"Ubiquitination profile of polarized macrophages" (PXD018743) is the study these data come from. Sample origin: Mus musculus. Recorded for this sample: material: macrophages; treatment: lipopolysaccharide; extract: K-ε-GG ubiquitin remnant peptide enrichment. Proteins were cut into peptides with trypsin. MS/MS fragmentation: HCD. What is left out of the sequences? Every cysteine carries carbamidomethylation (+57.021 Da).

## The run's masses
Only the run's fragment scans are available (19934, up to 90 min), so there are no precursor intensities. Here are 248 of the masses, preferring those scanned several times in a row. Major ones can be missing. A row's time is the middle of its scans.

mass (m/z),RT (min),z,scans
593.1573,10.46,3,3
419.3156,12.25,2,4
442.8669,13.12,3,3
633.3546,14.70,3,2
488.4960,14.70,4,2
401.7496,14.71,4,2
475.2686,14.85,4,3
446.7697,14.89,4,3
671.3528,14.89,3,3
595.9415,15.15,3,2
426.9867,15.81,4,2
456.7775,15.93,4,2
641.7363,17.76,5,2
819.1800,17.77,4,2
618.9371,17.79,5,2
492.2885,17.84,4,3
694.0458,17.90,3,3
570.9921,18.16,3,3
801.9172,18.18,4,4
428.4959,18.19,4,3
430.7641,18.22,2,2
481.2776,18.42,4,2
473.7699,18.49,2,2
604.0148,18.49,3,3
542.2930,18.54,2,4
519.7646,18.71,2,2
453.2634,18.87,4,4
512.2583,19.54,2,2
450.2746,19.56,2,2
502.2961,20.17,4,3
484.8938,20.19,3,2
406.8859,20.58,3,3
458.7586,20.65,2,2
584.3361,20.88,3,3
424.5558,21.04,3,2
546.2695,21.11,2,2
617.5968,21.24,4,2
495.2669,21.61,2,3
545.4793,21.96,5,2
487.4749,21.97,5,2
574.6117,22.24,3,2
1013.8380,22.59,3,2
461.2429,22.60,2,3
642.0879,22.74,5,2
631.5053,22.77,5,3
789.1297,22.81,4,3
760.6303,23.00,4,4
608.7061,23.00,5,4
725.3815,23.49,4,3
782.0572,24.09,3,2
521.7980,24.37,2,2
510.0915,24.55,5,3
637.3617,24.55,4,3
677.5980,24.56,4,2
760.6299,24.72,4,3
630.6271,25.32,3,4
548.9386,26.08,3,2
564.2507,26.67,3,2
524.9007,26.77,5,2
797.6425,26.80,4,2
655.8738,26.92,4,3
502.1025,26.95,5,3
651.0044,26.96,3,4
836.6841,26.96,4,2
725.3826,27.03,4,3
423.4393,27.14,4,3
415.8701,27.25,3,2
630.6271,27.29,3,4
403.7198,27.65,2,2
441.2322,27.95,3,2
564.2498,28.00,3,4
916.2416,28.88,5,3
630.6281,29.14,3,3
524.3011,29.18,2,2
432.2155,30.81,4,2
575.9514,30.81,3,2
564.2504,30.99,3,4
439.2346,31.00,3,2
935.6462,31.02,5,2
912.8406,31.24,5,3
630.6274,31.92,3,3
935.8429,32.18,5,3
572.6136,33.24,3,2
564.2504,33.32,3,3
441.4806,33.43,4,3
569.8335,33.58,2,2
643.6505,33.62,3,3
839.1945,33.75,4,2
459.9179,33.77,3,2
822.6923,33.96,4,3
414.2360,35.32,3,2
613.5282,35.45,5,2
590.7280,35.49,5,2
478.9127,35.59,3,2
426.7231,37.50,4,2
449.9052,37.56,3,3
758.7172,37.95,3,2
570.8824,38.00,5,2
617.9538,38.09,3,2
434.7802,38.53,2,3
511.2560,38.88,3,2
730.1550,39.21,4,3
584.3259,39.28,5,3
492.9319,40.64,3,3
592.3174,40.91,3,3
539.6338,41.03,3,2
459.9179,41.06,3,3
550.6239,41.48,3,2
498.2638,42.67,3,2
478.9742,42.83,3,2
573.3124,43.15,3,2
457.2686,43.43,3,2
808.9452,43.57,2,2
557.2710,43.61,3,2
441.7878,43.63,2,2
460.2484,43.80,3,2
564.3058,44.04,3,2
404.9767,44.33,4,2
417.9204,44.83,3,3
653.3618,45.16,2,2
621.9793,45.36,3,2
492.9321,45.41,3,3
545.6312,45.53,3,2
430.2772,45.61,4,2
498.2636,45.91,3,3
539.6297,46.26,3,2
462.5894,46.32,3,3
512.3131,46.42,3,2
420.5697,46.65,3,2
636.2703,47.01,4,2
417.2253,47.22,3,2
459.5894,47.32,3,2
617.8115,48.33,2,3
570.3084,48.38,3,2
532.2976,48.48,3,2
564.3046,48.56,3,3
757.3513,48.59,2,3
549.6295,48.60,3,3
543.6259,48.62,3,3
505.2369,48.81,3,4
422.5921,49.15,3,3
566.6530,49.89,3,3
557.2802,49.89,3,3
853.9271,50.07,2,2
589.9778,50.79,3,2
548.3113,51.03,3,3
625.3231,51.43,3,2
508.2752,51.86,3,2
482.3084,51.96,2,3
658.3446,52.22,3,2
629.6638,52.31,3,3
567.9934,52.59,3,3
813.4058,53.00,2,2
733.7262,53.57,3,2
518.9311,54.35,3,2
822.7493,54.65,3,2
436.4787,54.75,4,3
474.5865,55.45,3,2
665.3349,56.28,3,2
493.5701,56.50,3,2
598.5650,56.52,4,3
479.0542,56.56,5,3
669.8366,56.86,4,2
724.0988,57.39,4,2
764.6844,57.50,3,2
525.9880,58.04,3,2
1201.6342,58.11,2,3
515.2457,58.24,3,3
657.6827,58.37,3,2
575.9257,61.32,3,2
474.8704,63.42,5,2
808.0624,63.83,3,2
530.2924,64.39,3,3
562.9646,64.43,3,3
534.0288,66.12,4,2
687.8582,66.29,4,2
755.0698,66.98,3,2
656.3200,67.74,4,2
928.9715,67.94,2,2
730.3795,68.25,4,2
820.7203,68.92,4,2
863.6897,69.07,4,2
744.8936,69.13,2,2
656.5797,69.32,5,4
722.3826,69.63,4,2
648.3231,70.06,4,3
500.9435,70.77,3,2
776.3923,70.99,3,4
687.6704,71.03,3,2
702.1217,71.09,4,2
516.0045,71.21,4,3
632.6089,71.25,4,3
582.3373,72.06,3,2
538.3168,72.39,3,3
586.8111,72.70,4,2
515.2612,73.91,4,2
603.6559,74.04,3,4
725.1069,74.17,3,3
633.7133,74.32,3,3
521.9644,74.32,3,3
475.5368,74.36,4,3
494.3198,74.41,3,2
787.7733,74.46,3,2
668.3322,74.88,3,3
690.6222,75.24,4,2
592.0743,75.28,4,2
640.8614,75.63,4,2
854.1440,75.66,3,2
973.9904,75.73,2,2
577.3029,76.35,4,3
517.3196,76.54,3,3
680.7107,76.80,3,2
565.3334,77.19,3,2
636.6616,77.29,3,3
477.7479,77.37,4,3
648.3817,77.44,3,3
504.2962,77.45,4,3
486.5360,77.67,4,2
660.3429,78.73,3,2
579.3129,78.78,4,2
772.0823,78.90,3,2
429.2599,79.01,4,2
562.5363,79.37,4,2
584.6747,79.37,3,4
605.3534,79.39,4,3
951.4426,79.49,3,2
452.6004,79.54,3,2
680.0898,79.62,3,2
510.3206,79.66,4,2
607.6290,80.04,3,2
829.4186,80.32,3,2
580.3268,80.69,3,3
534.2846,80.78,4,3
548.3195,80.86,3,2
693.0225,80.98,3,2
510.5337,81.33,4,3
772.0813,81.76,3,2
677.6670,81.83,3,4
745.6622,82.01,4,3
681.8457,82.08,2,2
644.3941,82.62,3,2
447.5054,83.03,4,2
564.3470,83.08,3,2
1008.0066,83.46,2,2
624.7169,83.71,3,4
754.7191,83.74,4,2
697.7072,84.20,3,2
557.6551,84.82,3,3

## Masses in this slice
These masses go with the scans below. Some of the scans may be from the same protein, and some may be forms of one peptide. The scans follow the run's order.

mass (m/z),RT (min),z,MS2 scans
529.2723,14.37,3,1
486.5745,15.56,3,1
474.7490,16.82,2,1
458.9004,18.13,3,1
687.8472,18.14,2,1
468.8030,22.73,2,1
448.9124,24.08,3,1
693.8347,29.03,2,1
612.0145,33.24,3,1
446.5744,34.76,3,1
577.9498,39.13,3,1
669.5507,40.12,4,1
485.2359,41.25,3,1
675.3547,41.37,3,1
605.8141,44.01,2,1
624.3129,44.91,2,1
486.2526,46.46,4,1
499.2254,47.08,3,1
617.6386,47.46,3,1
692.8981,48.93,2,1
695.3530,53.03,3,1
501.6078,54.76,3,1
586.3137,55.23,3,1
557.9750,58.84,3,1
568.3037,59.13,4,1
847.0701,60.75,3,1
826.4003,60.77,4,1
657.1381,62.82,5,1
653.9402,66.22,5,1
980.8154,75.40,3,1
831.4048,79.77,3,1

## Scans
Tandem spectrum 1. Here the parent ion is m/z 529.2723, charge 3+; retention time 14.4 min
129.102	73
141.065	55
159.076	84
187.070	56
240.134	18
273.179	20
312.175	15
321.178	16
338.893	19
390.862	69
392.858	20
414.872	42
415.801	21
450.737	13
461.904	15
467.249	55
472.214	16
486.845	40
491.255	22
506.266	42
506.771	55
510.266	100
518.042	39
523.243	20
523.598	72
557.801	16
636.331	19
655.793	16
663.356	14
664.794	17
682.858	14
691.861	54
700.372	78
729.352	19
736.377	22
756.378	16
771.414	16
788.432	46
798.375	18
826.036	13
Suggested sequence: GEERPTQNEK(gg)RK
How sure: weak
Source protein: Heterogeneous nuclear ribonucleoprotein M (Hnrnpm, Q9D0E1), if the peptide is right
Matched peaks:
  129.102 y1-H2O
  159.076 a2
  187.070 b2
  273.179 y3^2
  467.249 y10^3
  472.214 b4
  510.266 y11^3
  523.598 precursor-NH3^3
  557.801 y8^2
  691.861 y10-NH3^2
  700.372 y10^2
  756.378 y11-NH3^2
  771.414 y5-NH3
  788.432 y5
  798.375 b7

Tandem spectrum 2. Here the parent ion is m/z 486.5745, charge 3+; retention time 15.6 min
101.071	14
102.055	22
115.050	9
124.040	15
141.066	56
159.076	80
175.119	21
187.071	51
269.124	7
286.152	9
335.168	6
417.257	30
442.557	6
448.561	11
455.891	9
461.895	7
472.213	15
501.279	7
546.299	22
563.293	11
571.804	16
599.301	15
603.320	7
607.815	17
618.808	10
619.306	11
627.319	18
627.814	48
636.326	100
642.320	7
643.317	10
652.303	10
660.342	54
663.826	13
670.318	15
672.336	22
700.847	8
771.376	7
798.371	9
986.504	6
Suggested sequence: GEERPTQNEK(gg)R
How sure: very strong
Source protein: Heterogeneous nuclear ribonucleoprotein M (Hnrnpm, Q9D0E1)
Matched peaks:
  101.071 Q immonium
  102.055 E immonium
  159.076 a2
  175.119 y1
  187.071 b2
  286.152 int(ER)
  417.257 y2
  472.213 b4
  546.299 y3
  563.293 y8-NH3^2
  571.804 y8^2
  627.319 y9-H2O^2
  627.814 y9-NH3^2
  636.326 y9^2
  642.320 a6
  643.317 y4-NH3
  652.303 b6-H2O
  660.342 y4
  670.318 b6
  700.847 y10^2
  771.376 y5-NH3
  798.371 b7
  986.504 y7

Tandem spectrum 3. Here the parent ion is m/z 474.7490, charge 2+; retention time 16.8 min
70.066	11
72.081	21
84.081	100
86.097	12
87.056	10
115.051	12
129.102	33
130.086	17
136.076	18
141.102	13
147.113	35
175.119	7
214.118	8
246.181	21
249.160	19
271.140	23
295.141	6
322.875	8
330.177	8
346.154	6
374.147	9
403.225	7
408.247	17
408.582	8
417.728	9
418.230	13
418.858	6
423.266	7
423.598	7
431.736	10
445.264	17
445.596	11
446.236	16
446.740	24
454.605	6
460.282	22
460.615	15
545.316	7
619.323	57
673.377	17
Suggested sequence: SK(gg)GCGVVK
How sure: strong
Source protein: Heterogeneous nuclear ribonucleoprotein M (Hnrnpm, Q9D0E1)
Matched peaks:
  72.081 V immonium
  84.081 K-NH3 immonium
  129.102 y1-H2O
  130.086 y1-NH3
  147.113 y1
  246.181 y2
  330.177 b2
  374.147 int(GCGV)
  619.323 y6

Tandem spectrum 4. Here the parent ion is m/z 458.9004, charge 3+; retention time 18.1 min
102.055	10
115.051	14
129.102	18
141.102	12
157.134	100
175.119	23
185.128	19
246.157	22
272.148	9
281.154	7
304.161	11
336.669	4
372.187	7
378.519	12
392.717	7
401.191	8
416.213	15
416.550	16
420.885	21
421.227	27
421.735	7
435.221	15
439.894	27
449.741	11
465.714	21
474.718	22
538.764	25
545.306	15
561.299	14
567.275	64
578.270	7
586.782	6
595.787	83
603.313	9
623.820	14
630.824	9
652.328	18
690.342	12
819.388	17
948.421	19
Suggested sequence: ALK(gg)EEEEKER
How sure: very strong
Source protein: Ribonucleoside-diphosphate reductase large subunit (Rrm1, P07742)
Matched peaks:
  102.055 E immonium
  157.134 a2
  175.119 y1
  185.128 b2
  272.148 y4-H2O^2
  281.154 y4^2
  304.161 y2
  336.669 y5-H2O^2
  372.187 int(K(gg)E)
  401.191 y6-H2O^2
  435.221 y9^3
  465.714 y7-H2O^2
  474.718 y7^2
  561.299 y4
  586.782 y8-H2O^2
  595.787 y8^2
  652.328 y9^2
  690.342 y5
  819.388 y6
  948.421 y7

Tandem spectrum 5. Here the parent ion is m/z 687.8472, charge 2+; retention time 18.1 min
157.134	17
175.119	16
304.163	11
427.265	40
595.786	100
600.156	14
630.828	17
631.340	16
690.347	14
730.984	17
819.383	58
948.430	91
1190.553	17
Same neutral mass as scan 4, at another charge and at about the same time. Recurring here: that scan's y1, y2, y5, y6, y7 and y8^2.
Suggested sequence: ALK(gg)EEEEKER
How sure: very strong
Source protein: Ribonucleoside-diphosphate reductase large subunit (Rrm1, P07742)
Matched peaks:
  157.134 a2
  175.119 y1
  304.163 y2
  427.265 b3
  595.786 y8^2
  690.347 y5
  819.383 y6
  948.430 y7
  1190.553 y8

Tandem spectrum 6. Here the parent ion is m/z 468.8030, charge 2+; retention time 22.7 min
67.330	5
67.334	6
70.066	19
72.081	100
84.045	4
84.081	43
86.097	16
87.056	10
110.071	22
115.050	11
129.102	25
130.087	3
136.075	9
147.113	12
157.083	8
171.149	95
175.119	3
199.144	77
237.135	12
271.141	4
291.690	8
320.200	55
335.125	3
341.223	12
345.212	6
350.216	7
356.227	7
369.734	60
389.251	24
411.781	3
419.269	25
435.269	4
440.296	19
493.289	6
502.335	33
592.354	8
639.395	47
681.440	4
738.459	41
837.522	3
Suggested sequence: VVVHLK(gg)K
How sure: very strong
Source protein: Dipeptidyl peptidase 1 (Ctsc, P97821)
Matched peaks:
  72.081 V immonium
  84.081 K-NH3 immonium
  86.097 L/I immonium
  110.071 H immonium
  129.102 y1-H2O
  130.087 y1-NH3
  147.113 y1
  171.149 a2
  199.144 b2
  237.135 int(VH)
  320.200 y4^2
  350.216 int(VHL)
  356.227 int(LK(gg))
  369.734 y5^2
  389.251 y2
  419.269 y6^2
  435.269 b4
  493.289 int(HLK(gg))
  502.335 y3
  592.354 int(VHLK(gg))
  639.395 y4
  738.459 y5
  837.522 y6

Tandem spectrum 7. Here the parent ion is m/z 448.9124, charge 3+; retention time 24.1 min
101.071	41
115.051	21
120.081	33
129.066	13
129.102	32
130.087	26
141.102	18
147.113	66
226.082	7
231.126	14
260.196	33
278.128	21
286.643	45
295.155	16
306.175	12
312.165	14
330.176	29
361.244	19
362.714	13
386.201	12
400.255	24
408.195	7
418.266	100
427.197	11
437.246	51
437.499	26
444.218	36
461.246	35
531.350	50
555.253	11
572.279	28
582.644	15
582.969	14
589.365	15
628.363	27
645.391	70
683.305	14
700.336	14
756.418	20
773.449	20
Suggested sequence: K(gg)SNQQNLGTIK
How sure: very strong
Source protein: Ribonucleoside-diphosphate reductase large subunit (Rrm1, P07742)
Matched peaks:
  101.071 Q immonium
  129.102 y1-H2O
  130.087 y1-NH3
  147.113 y1
  260.196 y2
  278.128 b4-NH3^2
  286.643 b4^2
  312.165 b2-H2O
  330.176 b2
  361.244 y3
  386.201 int(NLGT)
  400.255 y4-H2O
  418.266 y4
  427.197 b3-NH3
  444.218 b3
  531.350 y5
  555.253 b4-NH3
  572.279 b4
  628.363 y6-NH3
  645.391 y6
  683.305 b5-NH3
  700.336 b5
  756.418 y7-NH3
  773.449 y7

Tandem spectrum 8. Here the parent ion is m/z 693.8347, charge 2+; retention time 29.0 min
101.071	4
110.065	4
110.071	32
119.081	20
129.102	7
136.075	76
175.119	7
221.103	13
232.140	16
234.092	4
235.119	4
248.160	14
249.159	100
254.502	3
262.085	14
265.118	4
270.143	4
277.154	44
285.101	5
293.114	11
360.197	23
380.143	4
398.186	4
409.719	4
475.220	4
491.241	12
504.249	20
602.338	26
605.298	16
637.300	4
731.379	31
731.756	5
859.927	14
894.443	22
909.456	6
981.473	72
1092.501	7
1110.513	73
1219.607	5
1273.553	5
Suggested sequence: LYESYEK(gg)QGR
How sure: very strong
Source protein: Ribonucleoside-diphosphate reductase large subunit (Rrm1, P07742)
Matched peaks:
  101.071 Q immonium
  136.075 Y immonium
  175.119 y1
  232.140 y2
  249.159 a2
  265.118 int(YE-CO)
  277.154 b2
  293.114 int(YE)
  360.197 y3
  380.143 int(YES)
  475.220 b4-H2O
  491.241 y7^2
  602.338 y4
  637.300 y9^2
  731.379 y5
  894.443 y6
  981.473 y7
  1092.501 y8-H2O
  1110.513 y8

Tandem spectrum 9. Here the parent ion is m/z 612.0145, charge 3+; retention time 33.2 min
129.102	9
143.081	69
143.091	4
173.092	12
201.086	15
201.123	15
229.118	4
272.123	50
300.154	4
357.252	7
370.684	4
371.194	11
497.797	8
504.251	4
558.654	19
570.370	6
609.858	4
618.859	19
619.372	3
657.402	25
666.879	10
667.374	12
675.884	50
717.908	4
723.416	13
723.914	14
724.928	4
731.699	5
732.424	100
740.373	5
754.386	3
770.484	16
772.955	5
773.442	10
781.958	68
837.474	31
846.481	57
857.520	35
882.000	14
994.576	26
Suggested sequence: AAEVLNK(gg)HSLSGRPLK
How sure: very strong
Source protein: Heterogeneous nuclear ribonucleoprotein M (Hnrnpm, Q9D0E1)
Matched peaks:
  129.102 y1-H2O
  143.081 b2
  173.092 int(AE-CO)
  201.086 int(AE)
  201.123 int(SL)
  229.118 int(EV)
  272.123 b3
  300.154 int(AEV)
  357.252 y3
  371.194 b4
  497.797 y9^2
  570.370 y5
  609.858 y10-H2O^2
  618.859 y10^2
  657.402 y6
  666.879 y11-H2O^2
  667.374 y11-NH3^2
  675.884 y11^2
  723.416 y12-H2O^2
  723.914 y12-NH3^2
  732.424 y12^2
  770.484 y7
  772.955 y13-H2O^2
  773.442 y13-NH3^2
  781.958 y13^2
  837.474 y14-H2O^2
  846.481 y14^2
  857.520 y8
  882.000 y15^2
  994.576 y9

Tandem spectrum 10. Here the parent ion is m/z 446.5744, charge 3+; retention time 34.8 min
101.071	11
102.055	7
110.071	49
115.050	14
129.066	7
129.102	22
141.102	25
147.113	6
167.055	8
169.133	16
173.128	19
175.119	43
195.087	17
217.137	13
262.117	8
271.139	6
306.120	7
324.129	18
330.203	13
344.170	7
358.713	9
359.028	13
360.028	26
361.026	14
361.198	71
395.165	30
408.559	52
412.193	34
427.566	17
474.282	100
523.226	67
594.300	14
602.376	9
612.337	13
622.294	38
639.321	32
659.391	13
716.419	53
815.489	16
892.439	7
Suggested sequence: HGEAQVK(gg)IWR
How sure: very strong
Source protein: Phosphoglycerate mutase 1 (Pgam1, Q9DBJ1)
Matched peaks:
  101.071 Q immonium
  102.055 E immonium
  110.071 H immonium
  175.119 y1
  195.087 b2
  262.117 b5^2
  306.120 b3-H2O
  324.129 b3
  344.170 y2-NH3
  358.713 y4^2
  361.198 y2
  395.165 b4
  474.282 y3
  523.226 b5
  594.300 a6
  622.294 b6
  716.419 y4
  815.489 y5

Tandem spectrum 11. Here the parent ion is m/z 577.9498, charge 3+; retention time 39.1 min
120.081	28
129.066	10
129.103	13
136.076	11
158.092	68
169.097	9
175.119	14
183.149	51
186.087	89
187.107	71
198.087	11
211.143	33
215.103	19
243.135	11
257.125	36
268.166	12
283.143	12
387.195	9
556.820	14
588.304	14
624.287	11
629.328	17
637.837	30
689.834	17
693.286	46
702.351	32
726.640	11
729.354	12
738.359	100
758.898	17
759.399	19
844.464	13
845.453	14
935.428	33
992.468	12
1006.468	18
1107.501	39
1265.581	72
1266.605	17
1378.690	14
Suggested sequence: NAAPLGTTAK(gg)EEMER
How sure: very strong
Source protein: Succinate dehydrogenase cytochrome b560 subunit, mitochondrial (Sdhc, Q9CZB0)
Matched peaks:
  158.092 a2
  169.097 int(AP)
  175.119 y1
  183.149 int(PL-CO)
  186.087 b2
  211.143 int(PL)
  257.125 b3
  268.166 int(PLG)
  624.287 y10-H2O^2
  689.834 y11^2
  693.286 y5
  729.354 y12-H2O^2
  738.359 y12^2
  935.428 y6
  1006.468 y7
  1107.501 y8
  1265.581 y10

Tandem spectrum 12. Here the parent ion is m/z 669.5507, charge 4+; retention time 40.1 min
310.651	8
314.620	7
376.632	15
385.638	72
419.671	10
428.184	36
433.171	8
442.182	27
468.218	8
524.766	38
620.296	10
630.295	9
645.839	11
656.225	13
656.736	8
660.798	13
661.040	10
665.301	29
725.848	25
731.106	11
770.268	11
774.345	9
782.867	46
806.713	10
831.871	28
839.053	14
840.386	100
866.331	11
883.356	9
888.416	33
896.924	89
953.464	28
Suggested sequence: CPTCHNIIDNCK(gg)LVTDECRR
How sure: very strong
Source protein: Cytosolic 5'-nucleotidase 3A (Nt5c3a, Q9D020)
Matched peaks:
  310.651 y4^2
  376.632 b6-H2O^2
  385.638 b6^2
  433.171 b7-H2O^2
  442.182 b7^2
  468.218 y7^2
  524.766 y8^2
  620.296 y4
  645.839 y9^2
  656.225 b5
  665.301 precursor-NH3^4
  725.848 y10^2
  770.268 b6
  774.345 y11-NH3^2
  782.867 y11^2
  806.713 y18^3
  831.871 y12-NH3^2
  839.053 y19^3
  840.386 y12^2
  866.331 b7-NH3
  883.356 b7
  888.416 y13-NH3^2
  896.924 y13^2
  953.464 y14^2

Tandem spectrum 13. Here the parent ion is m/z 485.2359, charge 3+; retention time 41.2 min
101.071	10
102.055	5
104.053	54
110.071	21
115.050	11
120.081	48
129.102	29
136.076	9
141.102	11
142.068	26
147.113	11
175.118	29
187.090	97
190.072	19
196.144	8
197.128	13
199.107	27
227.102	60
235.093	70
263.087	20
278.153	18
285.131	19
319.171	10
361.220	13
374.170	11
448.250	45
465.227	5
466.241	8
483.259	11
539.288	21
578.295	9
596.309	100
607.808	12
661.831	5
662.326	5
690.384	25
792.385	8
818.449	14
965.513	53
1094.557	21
Suggested sequence: MMPEFQK(gg)SSVR
How sure: very strong
Source protein: Cytosolic 5'-nucleotidase 3A (Nt5c3a, Q9D020)
Matched peaks:
  101.071 Q immonium
  102.055 E immonium
  104.053 M immonium
  120.081 F immonium
  175.118 y1
  199.107 int(PE-CO)
  227.102 int(PE)
  235.093 a2
  263.087 b2
  361.220 y3
  374.170 int(PEF)
  448.250 y4
  483.259 y7^2
  596.309 y9^2
  661.831 y10^2
  662.326 y10^2 M+1
  690.384 y5
  818.449 y6
  965.513 y7
  1094.557 y8

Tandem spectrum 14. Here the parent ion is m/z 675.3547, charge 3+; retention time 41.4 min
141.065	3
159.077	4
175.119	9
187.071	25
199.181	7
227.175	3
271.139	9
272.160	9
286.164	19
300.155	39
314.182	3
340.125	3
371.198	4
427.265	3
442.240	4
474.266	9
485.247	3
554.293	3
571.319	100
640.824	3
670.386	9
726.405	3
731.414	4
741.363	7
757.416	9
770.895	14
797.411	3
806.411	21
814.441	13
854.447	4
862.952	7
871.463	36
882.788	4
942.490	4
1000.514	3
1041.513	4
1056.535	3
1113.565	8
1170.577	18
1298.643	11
Suggested sequence: GEIIAK(gg)QGGGGAGGSVPGIER
How sure: very strong
Source protein: Heterogeneous nuclear ribonucleoprotein M (Hnrnpm, Q9D0E1)
Matched peaks:
  159.077 a2
  175.119 y1
  187.071 b2
  199.181 int(II-CO)
  227.175 int(II)
  272.160 a3
  286.164 y5^2
  300.155 b3
  314.182 int(AK(gg))
  427.265 int(IAK(gg))
  442.240 int(AK(gg)Q)
  474.266 y4
  485.247 int(K(gg)QGG)
  554.293 y5-NH3
  571.319 y5
  640.824 y15-H2O^2
  670.386 y6
  757.416 y7
  770.895 y16^2
  797.411 y8-NH3
  806.411 y17^2
  814.441 y8
  862.952 y18^2
  871.463 y9
  942.490 y10
  1056.535 y12
  1113.565 y13
  1170.577 y14
  1298.643 y15

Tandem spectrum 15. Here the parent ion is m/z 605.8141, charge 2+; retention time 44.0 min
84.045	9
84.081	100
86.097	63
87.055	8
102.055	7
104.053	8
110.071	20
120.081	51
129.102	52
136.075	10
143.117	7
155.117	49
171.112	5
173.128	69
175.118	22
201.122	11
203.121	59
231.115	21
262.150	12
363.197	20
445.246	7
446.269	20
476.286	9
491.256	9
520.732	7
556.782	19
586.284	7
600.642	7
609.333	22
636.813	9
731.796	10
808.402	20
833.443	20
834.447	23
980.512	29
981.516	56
Suggested sequence: VMFDK(gg)ITSR
How sure: very strong
Source protein: Ribonucleoside-diphosphate reductase large subunit (Rrm1, P07742)
Matched peaks:
  86.097 L/I immonium
  104.053 M immonium
  120.081 F immonium
  175.118 y1
  203.121 a2
  231.115 b2
  262.150 y2
  363.197 y3
  476.286 y4
  833.443 y6
  980.512 y7

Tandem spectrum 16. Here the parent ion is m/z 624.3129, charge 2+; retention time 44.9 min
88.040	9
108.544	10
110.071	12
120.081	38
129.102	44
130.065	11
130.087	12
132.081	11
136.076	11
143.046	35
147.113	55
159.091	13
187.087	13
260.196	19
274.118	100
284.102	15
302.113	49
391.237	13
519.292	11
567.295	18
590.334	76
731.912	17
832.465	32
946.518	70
Suggested sequence: DWNK(gg)AQMLK
How sure: very strong
Source protein: Leukocyte antigen CD37 (Cd37, Q61470)
Matched peaks:
  88.040 a1
  129.102 y1-H2O
  130.087 y1-NH3
  147.113 y1
  159.091 W immonium
  260.196 y2
  274.118 a2
  284.102 b2-H2O
  302.113 b2
  391.237 y3
  519.292 y4
  590.334 y5
  832.465 y6
  946.518 y7

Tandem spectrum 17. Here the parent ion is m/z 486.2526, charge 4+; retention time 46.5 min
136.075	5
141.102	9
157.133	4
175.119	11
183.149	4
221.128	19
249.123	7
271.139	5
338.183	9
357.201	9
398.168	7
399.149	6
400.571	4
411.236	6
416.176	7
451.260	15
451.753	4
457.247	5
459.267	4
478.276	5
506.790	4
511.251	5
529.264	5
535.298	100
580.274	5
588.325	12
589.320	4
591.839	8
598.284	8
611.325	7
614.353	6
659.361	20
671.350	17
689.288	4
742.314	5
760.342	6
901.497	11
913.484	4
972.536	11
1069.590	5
Suggested sequence: QTADICALPAK(gg)AHIYR
How sure: very strong
Source protein: Leukocyte antigen CD37 (Cd37, Q61470)
Matched peaks:
  136.075 Y immonium
  175.119 y1
  338.183 y2
  357.201 y8^3
  398.168 b4-H2O
  399.149 b4-NH3
  411.236 int(PAK(gg))
  416.176 b4
  511.251 b5-H2O
  529.264 b5
  535.298 y8^2
  588.325 y4
  591.839 y9^2
  659.361 y5
  689.288 b6
  742.314 b7-H2O
  901.497 y6
  972.536 y7
  1069.590 y8

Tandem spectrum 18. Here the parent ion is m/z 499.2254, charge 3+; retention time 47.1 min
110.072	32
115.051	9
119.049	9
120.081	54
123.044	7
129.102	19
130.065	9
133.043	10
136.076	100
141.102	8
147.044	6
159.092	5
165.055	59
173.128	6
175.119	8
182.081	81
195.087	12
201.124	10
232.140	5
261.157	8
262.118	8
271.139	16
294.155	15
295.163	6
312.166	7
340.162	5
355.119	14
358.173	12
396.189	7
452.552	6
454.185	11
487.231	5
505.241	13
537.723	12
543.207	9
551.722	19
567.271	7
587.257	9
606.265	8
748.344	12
Suggested sequence: DK(gg)FNECGHVLY
How sure: very strong
Source protein: Heterogeneous nuclear ribonucleoprotein M (Hnrnpm, Q9D0E1)
Matched peaks:
  110.072 H immonium
  120.081 F immonium
  133.043 C(cam) immonium
  136.076 Y immonium
  182.081 y1
  195.087 int(GH)
  262.118 int(FN)
  294.155 int(GHV)
  295.163 y2
  340.162 b2-H2O
  355.119 int(CGH)
  358.173 b2
  454.185 int(CGHV)
  487.231 b3-H2O
  505.241 b3
  543.207 b8-NH3^2
  551.722 b8^2
  748.344 y6

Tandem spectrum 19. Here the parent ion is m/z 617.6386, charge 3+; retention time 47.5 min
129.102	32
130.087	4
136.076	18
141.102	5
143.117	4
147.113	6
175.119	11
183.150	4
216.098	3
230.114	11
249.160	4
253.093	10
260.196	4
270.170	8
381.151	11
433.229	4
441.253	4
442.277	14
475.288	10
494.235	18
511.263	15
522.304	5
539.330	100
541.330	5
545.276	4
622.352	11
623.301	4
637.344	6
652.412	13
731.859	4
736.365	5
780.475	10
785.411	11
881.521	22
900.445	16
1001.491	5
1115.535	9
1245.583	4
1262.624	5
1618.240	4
Suggested sequence: HDGALK(gg)NTDYFSQLK
How sure: very strong
Source protein: Cytosolic 5'-nucleotidase 3A (Nt5c3a, Q9D020)
Matched peaks:
  129.102 y1-H2O
  130.087 y1-NH3
  136.076 Y immonium
  147.113 y1
  253.093 b2
  260.196 y2
  381.151 b4
  475.288 y4
  494.235 b5
  622.352 y5
  785.411 y6
  900.445 y7
  1001.491 y8
  1115.535 y9

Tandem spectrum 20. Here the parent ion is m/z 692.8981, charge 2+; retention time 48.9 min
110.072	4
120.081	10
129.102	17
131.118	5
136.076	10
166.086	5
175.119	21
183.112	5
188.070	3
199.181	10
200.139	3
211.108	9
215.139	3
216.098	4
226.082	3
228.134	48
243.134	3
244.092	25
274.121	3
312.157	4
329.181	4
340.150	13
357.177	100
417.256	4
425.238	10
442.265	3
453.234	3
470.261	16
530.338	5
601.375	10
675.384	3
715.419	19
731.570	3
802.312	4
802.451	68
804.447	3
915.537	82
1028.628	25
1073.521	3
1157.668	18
Suggested sequence: INEILSNALK(gg)R
How sure: very strong
Source protein: Heterogeneous nuclear ribonucleoprotein M (Hnrnpm, Q9D0E1)
Matched peaks:
  175.119 y1
  200.139 a2
  211.108 b2-NH3
  215.139 int(EI-CO)
  216.098 int(NE-CO)
  226.082 int(NE-H2O)
  228.134 b2
  243.134 int(EI)
  244.092 int(NE)
  329.181 a3
  340.150 b3-NH3
  357.177 b3
  417.256 y2
  442.265 a4
  453.234 b4-NH3
  470.261 b4
  530.338 y3
  601.375 y4
  715.419 y5
  802.451 y6
  915.537 y7
  1028.628 y8
  1157.668 y9

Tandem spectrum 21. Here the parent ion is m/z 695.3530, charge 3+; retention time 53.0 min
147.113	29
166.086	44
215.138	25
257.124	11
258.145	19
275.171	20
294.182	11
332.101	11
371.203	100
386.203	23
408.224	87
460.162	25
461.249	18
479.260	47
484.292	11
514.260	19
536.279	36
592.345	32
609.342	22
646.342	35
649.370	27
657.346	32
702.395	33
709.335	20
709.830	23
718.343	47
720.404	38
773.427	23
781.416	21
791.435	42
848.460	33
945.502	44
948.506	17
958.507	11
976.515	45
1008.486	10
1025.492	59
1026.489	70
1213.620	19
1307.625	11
Suggested sequence: no reliable match

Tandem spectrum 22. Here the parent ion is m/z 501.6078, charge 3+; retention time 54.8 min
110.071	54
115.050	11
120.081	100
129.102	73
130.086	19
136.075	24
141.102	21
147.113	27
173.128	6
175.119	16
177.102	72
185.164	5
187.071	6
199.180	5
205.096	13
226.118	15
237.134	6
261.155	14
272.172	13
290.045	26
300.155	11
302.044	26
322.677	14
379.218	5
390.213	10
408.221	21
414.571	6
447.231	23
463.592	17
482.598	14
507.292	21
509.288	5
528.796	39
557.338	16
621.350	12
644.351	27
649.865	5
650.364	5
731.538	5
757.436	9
Suggested sequence: GFK(gg)GELIHVFNK
How sure: very strong
Source protein: Cytosolic 5'-nucleotidase 3A (Nt5c3a, Q9D020)
Matched peaks:
  110.071 H immonium
  120.081 F immonium
  129.102 y1-H2O
  130.086 y1-NH3
  147.113 y1
  177.102 a2
  187.071 int(GE)
  205.096 b2
  237.134 int(HV)
  261.155 y2
  300.155 int(GEL)
  322.677 y5^2
  379.218 y6^2
  390.213 y3-H2O
  408.221 y3
  447.231 b3
  482.598 y11^3
  507.292 y4
  528.796 y9^2
  644.351 y5
  649.865 y10^2
  650.364 y10^2 M+1
  757.436 y6

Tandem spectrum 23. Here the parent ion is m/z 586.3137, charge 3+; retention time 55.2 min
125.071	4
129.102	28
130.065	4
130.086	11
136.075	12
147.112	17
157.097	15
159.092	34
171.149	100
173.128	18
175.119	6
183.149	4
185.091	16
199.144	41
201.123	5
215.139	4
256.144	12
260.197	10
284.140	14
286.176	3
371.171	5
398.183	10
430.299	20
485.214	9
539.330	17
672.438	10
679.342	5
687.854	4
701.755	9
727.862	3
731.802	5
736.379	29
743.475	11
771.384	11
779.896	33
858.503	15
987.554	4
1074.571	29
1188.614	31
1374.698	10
Suggested sequence: VVSPWNSEDAK(gg)GLIK
How sure: very strong
Source protein: Pyruvate dehydrogenase E1 component subunit beta, mitochondrial (Pdhb, Q9D051)
Matched peaks:
  129.102 y1-H2O
  130.086 y1-NH3
  147.112 y1
  157.097 int(SP-CO)
  159.092 W immonium
  171.149 a2
  185.091 int(SP)
  199.144 b2
  256.144 int(PW-CO)
  260.197 y2
  284.140 int(PW)
  286.176 b3
  371.171 int(SPW)
  398.183 int(PWN)
  430.299 y4
  485.214 int(SPWN)
  672.438 y5
  679.342 y11-NH3^2
  687.854 y11^2
  727.862 y12-NH3^2
  736.379 y12^2
  743.475 y6
  771.384 y13-NH3^2
  779.896 y13^2
  858.503 y7
  987.554 y8
  1074.571 y9
  1188.614 y10
  1374.698 y11

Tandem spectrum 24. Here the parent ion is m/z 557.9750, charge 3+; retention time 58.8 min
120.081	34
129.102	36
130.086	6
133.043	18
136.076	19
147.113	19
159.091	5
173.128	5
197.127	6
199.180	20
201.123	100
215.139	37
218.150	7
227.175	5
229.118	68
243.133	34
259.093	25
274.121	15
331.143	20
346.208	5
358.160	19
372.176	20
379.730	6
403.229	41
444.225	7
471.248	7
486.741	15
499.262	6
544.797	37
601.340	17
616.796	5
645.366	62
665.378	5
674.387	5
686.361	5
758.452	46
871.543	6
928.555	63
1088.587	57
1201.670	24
Suggested sequence: VEEIICGLIK(gg)GGAAK
How sure: very strong
Source protein: Cytosolic 5'-nucleotidase 3A (Nt5c3a, Q9D020)
Matched peaks:
  129.102 y1-H2O
  130.086 y1-NH3
  133.043 C(cam) immonium
  147.113 y1
  199.180 int(II-CO)
  201.123 a2
  215.139 int(EI-CO)
  218.150 y2
  227.175 int(II)
  229.118 b2
  243.133 int(EI)
  259.093 int(EE)
  274.121 int(IC)
  331.143 int(ICG)
  346.208 y4
  358.160 b3
  372.176 int(EEI)
  379.730 y7^2
  403.229 y5
  444.225 int(IICG)
  471.248 b4
  544.797 y10^2
  601.340 y11^2
  645.366 y6
  758.452 y7
  871.543 y8
  928.555 y9
  1088.587 y10
  1201.670 y11

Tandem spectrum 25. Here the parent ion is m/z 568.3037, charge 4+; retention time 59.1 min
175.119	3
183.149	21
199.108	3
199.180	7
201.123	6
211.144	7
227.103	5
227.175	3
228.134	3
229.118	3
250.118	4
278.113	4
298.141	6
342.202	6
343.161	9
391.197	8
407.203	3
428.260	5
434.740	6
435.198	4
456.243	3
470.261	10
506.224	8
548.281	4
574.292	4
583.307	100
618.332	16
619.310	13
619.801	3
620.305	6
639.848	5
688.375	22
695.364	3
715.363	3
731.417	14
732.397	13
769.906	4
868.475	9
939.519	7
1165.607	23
Suggested sequence: IIDINYYPIPEAHLSNK(gg)R
How sure: very strong
Source protein: Ribonucleoside-diphosphate reductase large subunit (Rrm1, P07742)
Matched peaks:
  175.119 y1
  183.149 int(PI-CO)
  199.108 int(PE-CO)
  199.180 a2
  201.123 int(LS)
  211.144 int(PI)
  227.103 int(PE)
  227.175 b2
  228.134 int(IN)
  229.118 int(ID)
  250.118 int(NY-CO)
  278.113 int(NY)
  298.141 int(PEA)
  342.202 b3
  343.161 int(DIN)
  391.197 int(INY)
  434.740 y6^2
  435.198 int(PEAH)
  456.243 int(IDIN)
  470.261 y7^2
  506.224 int(DINY)
  548.281 int(PEAHL)
  583.307 y9^2
  618.332 y4
  639.848 y10^2
  688.375 y11^2
  715.363 b6-NH3
  731.417 y5
  732.397 b6
  769.906 y12^2
  868.475 y6
  939.519 y7
  1165.607 y9

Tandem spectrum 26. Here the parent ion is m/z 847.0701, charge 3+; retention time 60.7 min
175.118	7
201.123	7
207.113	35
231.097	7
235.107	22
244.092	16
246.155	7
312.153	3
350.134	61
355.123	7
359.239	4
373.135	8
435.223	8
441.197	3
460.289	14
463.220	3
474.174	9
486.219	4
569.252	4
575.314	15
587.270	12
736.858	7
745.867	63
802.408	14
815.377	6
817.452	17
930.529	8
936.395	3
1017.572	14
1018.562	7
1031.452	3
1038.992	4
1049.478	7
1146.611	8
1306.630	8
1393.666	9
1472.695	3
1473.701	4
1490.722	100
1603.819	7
Suggested sequence: YADLTEDQLPSCESLK(gg)DTIAR
How sure: very strong
Source protein: Phosphoglycerate mutase 1 (Pgam1, Q9DBJ1)
Matched peaks:
  175.118 y1
  201.123 int(SL)
  207.113 a2
  231.097 int(TE)
  235.107 b2
  244.092 int(DQ)
  246.155 y2
  350.134 b3
  355.123 int(EDQ-H2O)
  359.239 y3
  373.135 int(EDQ)
  435.223 a4
  460.289 y4
  463.220 b4
  486.219 int(EDQL)
  575.314 y5
  736.858 y12-H2O^2
  745.867 y12^2
  802.408 y13^2
  817.452 y6
  930.529 y7
  936.395 b8
  1017.572 y8
  1038.992 y17^2
  1049.478 b9
  1146.611 y9
  1306.630 y10
  1393.666 y11
  1473.701 y12-NH3
  1490.722 y12
  1603.819 y13

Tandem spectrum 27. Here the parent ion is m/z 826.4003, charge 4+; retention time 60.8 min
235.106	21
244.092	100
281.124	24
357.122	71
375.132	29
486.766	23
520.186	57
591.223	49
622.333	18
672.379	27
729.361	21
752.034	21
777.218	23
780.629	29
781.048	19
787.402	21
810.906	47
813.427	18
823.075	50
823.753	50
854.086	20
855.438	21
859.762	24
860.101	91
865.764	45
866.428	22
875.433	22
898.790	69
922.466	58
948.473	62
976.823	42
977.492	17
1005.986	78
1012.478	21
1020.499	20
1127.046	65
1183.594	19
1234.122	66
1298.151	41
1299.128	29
Suggested sequence: ENMYAVQTLK(gg)DFQYVDRDGKDQGVNVR
How sure: very strong
Source protein: Epsin-1 (Epn1, Q80VP1)
Matched peaks:
  235.106 int(YA)
  244.092 b2
  357.122 b3-H2O
  375.132 b3
  486.766 y9^2
  520.186 b4-H2O
  591.223 b5-H2O
  622.333 y11^2
  672.379 y6
  787.402 y7
  810.906 y14^2
  823.075 y20^3
  865.764 y21^3
  866.428 y15-NH3^2
  898.790 y22^3
  922.466 y23^3
  948.473 y16^2
  976.823 y24^3
  1005.986 y17^2
  1020.499 y25^3
  1127.046 y18^2
  1183.594 y19^2
  1234.122 y20^2
  1298.151 y21^2

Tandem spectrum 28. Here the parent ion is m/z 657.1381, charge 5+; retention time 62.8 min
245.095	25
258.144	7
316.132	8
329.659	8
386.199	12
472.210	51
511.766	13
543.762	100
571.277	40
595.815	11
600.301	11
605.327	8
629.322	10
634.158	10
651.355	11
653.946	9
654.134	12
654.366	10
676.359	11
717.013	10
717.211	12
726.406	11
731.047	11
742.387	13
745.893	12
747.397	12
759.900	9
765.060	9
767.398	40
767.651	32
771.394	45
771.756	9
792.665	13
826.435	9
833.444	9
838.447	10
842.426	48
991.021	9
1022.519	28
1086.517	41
Suggested sequence: NTSSNRPLSPHLTIYKWSLPM(ox)ALSVCHR
How sure: strong
Source protein: Succinate dehydrogenase cytochrome b560 subunit, mitochondrial (Sdhc, Q9CZB0)
Matched peaks:
  245.095 int(PM(ox))
  316.132 int(PM(ox)A)
  329.659 y5^2
  386.199 y6^2
  472.210 y3
  511.766 y9-CH4SO^2
  543.762 y9^2
  571.277 y4
  600.301 y10^2
  759.900 b14^2
  765.060 b20^3
  771.394 y6
  842.426 y7
  1022.519 y9-CH4SO
  1086.517 y9

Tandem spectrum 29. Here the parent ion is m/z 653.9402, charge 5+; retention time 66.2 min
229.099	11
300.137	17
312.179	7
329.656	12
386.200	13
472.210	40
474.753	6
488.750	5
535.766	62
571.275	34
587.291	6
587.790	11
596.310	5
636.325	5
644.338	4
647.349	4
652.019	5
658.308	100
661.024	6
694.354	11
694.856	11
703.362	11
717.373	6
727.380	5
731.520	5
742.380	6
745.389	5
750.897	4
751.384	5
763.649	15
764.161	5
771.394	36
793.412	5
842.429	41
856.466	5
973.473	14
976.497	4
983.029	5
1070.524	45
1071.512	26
Against scan 28, this peptide measures about 15.99 Da lighter. Shared peaks include scan 28's y3, y4, y5^2, y6, y6^2 and y7. Moved by the same mass, divided by the ion's charge: scan 28's y9 to 1070.524, y9^2 to 535.766.
Suggested sequence: NTSSNRPLSPHLTIYKWSLPMALSVCHR
How sure: strong
Source protein: Succinate dehydrogenase cytochrome b560 subunit, mitochondrial (Sdhc, Q9CZB0)
Matched peaks:
  229.099 int(PM)
  300.137 int(PMA)
  312.179 y2
  329.656 y5^2
  386.200 y6^2
  472.210 y3
  535.766 y9^2
  571.275 y4
  587.291 b11-H2O^2
  587.790 b11-NH3^2
  658.308 y5
  694.354 b13-H2O^2
  694.856 b13-NH3^2
  703.362 b13^2
  750.897 b14-H2O^2
  751.384 b14-NH3^2
  771.394 y6
  842.429 y7
  973.473 y8
  1070.524 y9

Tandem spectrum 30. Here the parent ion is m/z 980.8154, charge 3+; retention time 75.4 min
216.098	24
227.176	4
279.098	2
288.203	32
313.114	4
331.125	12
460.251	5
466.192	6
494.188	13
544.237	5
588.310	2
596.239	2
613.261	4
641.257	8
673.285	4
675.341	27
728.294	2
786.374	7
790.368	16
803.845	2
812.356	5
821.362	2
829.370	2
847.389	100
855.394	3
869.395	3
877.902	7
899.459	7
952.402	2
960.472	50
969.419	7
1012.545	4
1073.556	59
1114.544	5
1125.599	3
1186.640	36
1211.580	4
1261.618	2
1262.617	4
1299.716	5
Suggested sequence: NTDYFSQLK(gg)DNSNIILLGDSQGDLR
How sure: very strong
Source protein: Cytosolic 5'-nucleotidase 3A (Nt5c3a, Q9D020)
Matched peaks:
  216.098 b2
  227.176 int(II)
  279.098 int(DY)
  288.203 y2
  313.114 b3-H2O
  331.125 b3
  460.251 y4
  466.192 a4
  494.188 b4
  588.310 y5
  613.261 a5
  641.257 b5
  675.341 y6
  728.294 b6
  790.368 y7
  812.356 b13-H2O^2
  821.362 b13^2
  847.389 y8
  869.395 b14-NH3^2
  877.902 b14^2
  952.402 b8-NH3
  960.472 y9
  1073.556 y10
  1186.640 y11
  1299.716 y12

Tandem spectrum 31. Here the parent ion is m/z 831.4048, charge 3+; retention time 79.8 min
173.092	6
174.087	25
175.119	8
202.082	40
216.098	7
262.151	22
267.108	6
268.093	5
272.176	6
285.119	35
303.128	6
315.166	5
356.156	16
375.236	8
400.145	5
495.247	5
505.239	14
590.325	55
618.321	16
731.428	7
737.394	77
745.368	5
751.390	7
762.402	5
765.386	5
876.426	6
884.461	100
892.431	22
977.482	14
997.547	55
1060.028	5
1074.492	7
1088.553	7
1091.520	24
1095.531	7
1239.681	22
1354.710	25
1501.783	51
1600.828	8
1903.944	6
Suggested sequence: NSTATNDSTVFDK(gg)LFFSQLSR
How sure: very strong
Source protein: Leukocyte antigen CD37 (Cd37, Q61470)
Matched peaks:
  173.092 int(TA)
  174.087 a2
  175.119 y1
  202.082 b2
  216.098 int(TN)
  262.151 y2
  285.119 b3-H2O
  303.128 b3
  356.156 b4-H2O
  375.236 y3
  505.239 int(FDK(gg))
  590.325 y5
  618.321 int(FDK(gg)L)
  737.394 y6
  751.390 y11^2
  884.461 y7
  997.547 y8
  1060.028 y17^2
  1095.531 y18^2
  1239.681 y9
  1354.710 y10
  1501.783 y11
  1600.828 y12
  1903.944 y15

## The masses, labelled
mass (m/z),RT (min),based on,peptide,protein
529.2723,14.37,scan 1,GEERPTQNEK(gg)RK (uncertain),"Hnrnpm, if the peptide is right"
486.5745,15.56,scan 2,GEERPTQNEK(gg)R,Hnrnpm
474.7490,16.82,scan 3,SK(gg)GCGVVK,Hnrnpm
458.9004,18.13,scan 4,ALK(gg)EEEEKER,Rrm1
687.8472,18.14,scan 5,ALK(gg)EEEEKER,Rrm1
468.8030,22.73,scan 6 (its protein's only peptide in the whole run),VVVHLK(gg)K,Ctsc (rests on one peptide)
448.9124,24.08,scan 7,K(gg)SNQQNLGTIK,Rrm1
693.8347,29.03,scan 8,LYESYEK(gg)QGR,Rrm1
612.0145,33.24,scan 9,AAEVLNK(gg)HSLSGRPLK,Hnrnpm
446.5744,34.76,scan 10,HGEAQVK(gg)IWR,Pgam1
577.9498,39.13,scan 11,NAAPLGTTAK(gg)EEMER,Sdhc
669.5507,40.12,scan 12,CPTCHNIIDNCK(gg)LVTDECRR,Nt5c3a
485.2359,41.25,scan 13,MMPEFQK(gg)SSVR,Nt5c3a
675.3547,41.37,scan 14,GEIIAK(gg)QGGGGAGGSVPGIER,Hnrnpm
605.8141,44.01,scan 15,VMFDK(gg)ITSR,Rrm1
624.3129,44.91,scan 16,DWNK(gg)AQMLK,Cd37
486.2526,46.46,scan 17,QTADICALPAK(gg)AHIYR,Cd37
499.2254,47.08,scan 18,DK(gg)FNECGHVLY,Hnrnpm
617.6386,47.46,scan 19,HDGALK(gg)NTDYFSQLK,Nt5c3a
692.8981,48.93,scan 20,INEILSNALK(gg)R,Hnrnpm
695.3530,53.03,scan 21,unknown,-
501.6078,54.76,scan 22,GFK(gg)GELIHVFNK,Nt5c3a
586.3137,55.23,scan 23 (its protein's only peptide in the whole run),VVSPWNSEDAK(gg)GLIK,Pdhb (rests on one peptide)
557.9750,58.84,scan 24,VEEIICGLIK(gg)GGAAK,Nt5c3a
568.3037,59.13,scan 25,IIDINYYPIPEAHLSNK(gg)R,Rrm1
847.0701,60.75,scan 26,YADLTEDQLPSCESLK(gg)DTIAR,Pgam1
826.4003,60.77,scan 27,ENMYAVQTLK(gg)DFQYVDRDGKDQGVNVR,Epn1
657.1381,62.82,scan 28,NTSSNRPLSPHLTIYKWSLPM(ox)ALSVCHR,Sdhc
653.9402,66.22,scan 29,NTSSNRPLSPHLTIYKWSLPMALSVCHR,Sdhc
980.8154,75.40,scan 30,NTDYFSQLK(gg)DNSNIILLGDSQGDLR,Nt5c3a
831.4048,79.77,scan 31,NSTATNDSTVFDK(gg)LFFSQLSR,Cd37

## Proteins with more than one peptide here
- Scans 2, 3, 9, 14, 18 and 20: 6 peptides of Heterogeneous nuclear ribonucleoprotein M (Hnrnpm, Q9D0E1). These scans cover residues 38-48, 127-142, 371-402, 670-680 and 690-697 of its 729 residues. Scan 1 may belong here too.
- Scans 4, 5, 7, 8, 15 and 25: 5 peptides of Ribonucleoside-diphosphate reductase large subunit (Rrm1, P07742). These scans cover residues 13-21, 370-379, 414-424, 480-497 and 763-772 of its 792 residues.
- Scans 10 and 26: 2 peptides of Phosphoglycerate mutase 1 (Pgam1, Q9DBJ1). These scans cover residues 107-116 and 142-162 of its 254 residues.
- Scans 11, 28 and 29: 2 peptides of Succinate dehydrogenase cytochrome b560 subunit, mitochondrial (Sdhc, Q9CZB0). These scans cover residues 26-40 and 45-72 of its 169 residues.
- Scans 12, 13, 19, 22, 24 and 30: 6 peptides of Cytosolic 5'-nucleotidase 3A (Nt5c3a, Q9D020). These scans cover residues 46-56, 63-77, 98-117 and 236-278 of its 331 residues.
- Scans 16, 17 and 31: 3 peptides of Leukocyte antigen CD37 (Cd37, Q61470). These scans cover residues 160-168, 183-203 and 212-227 of its 281 residues.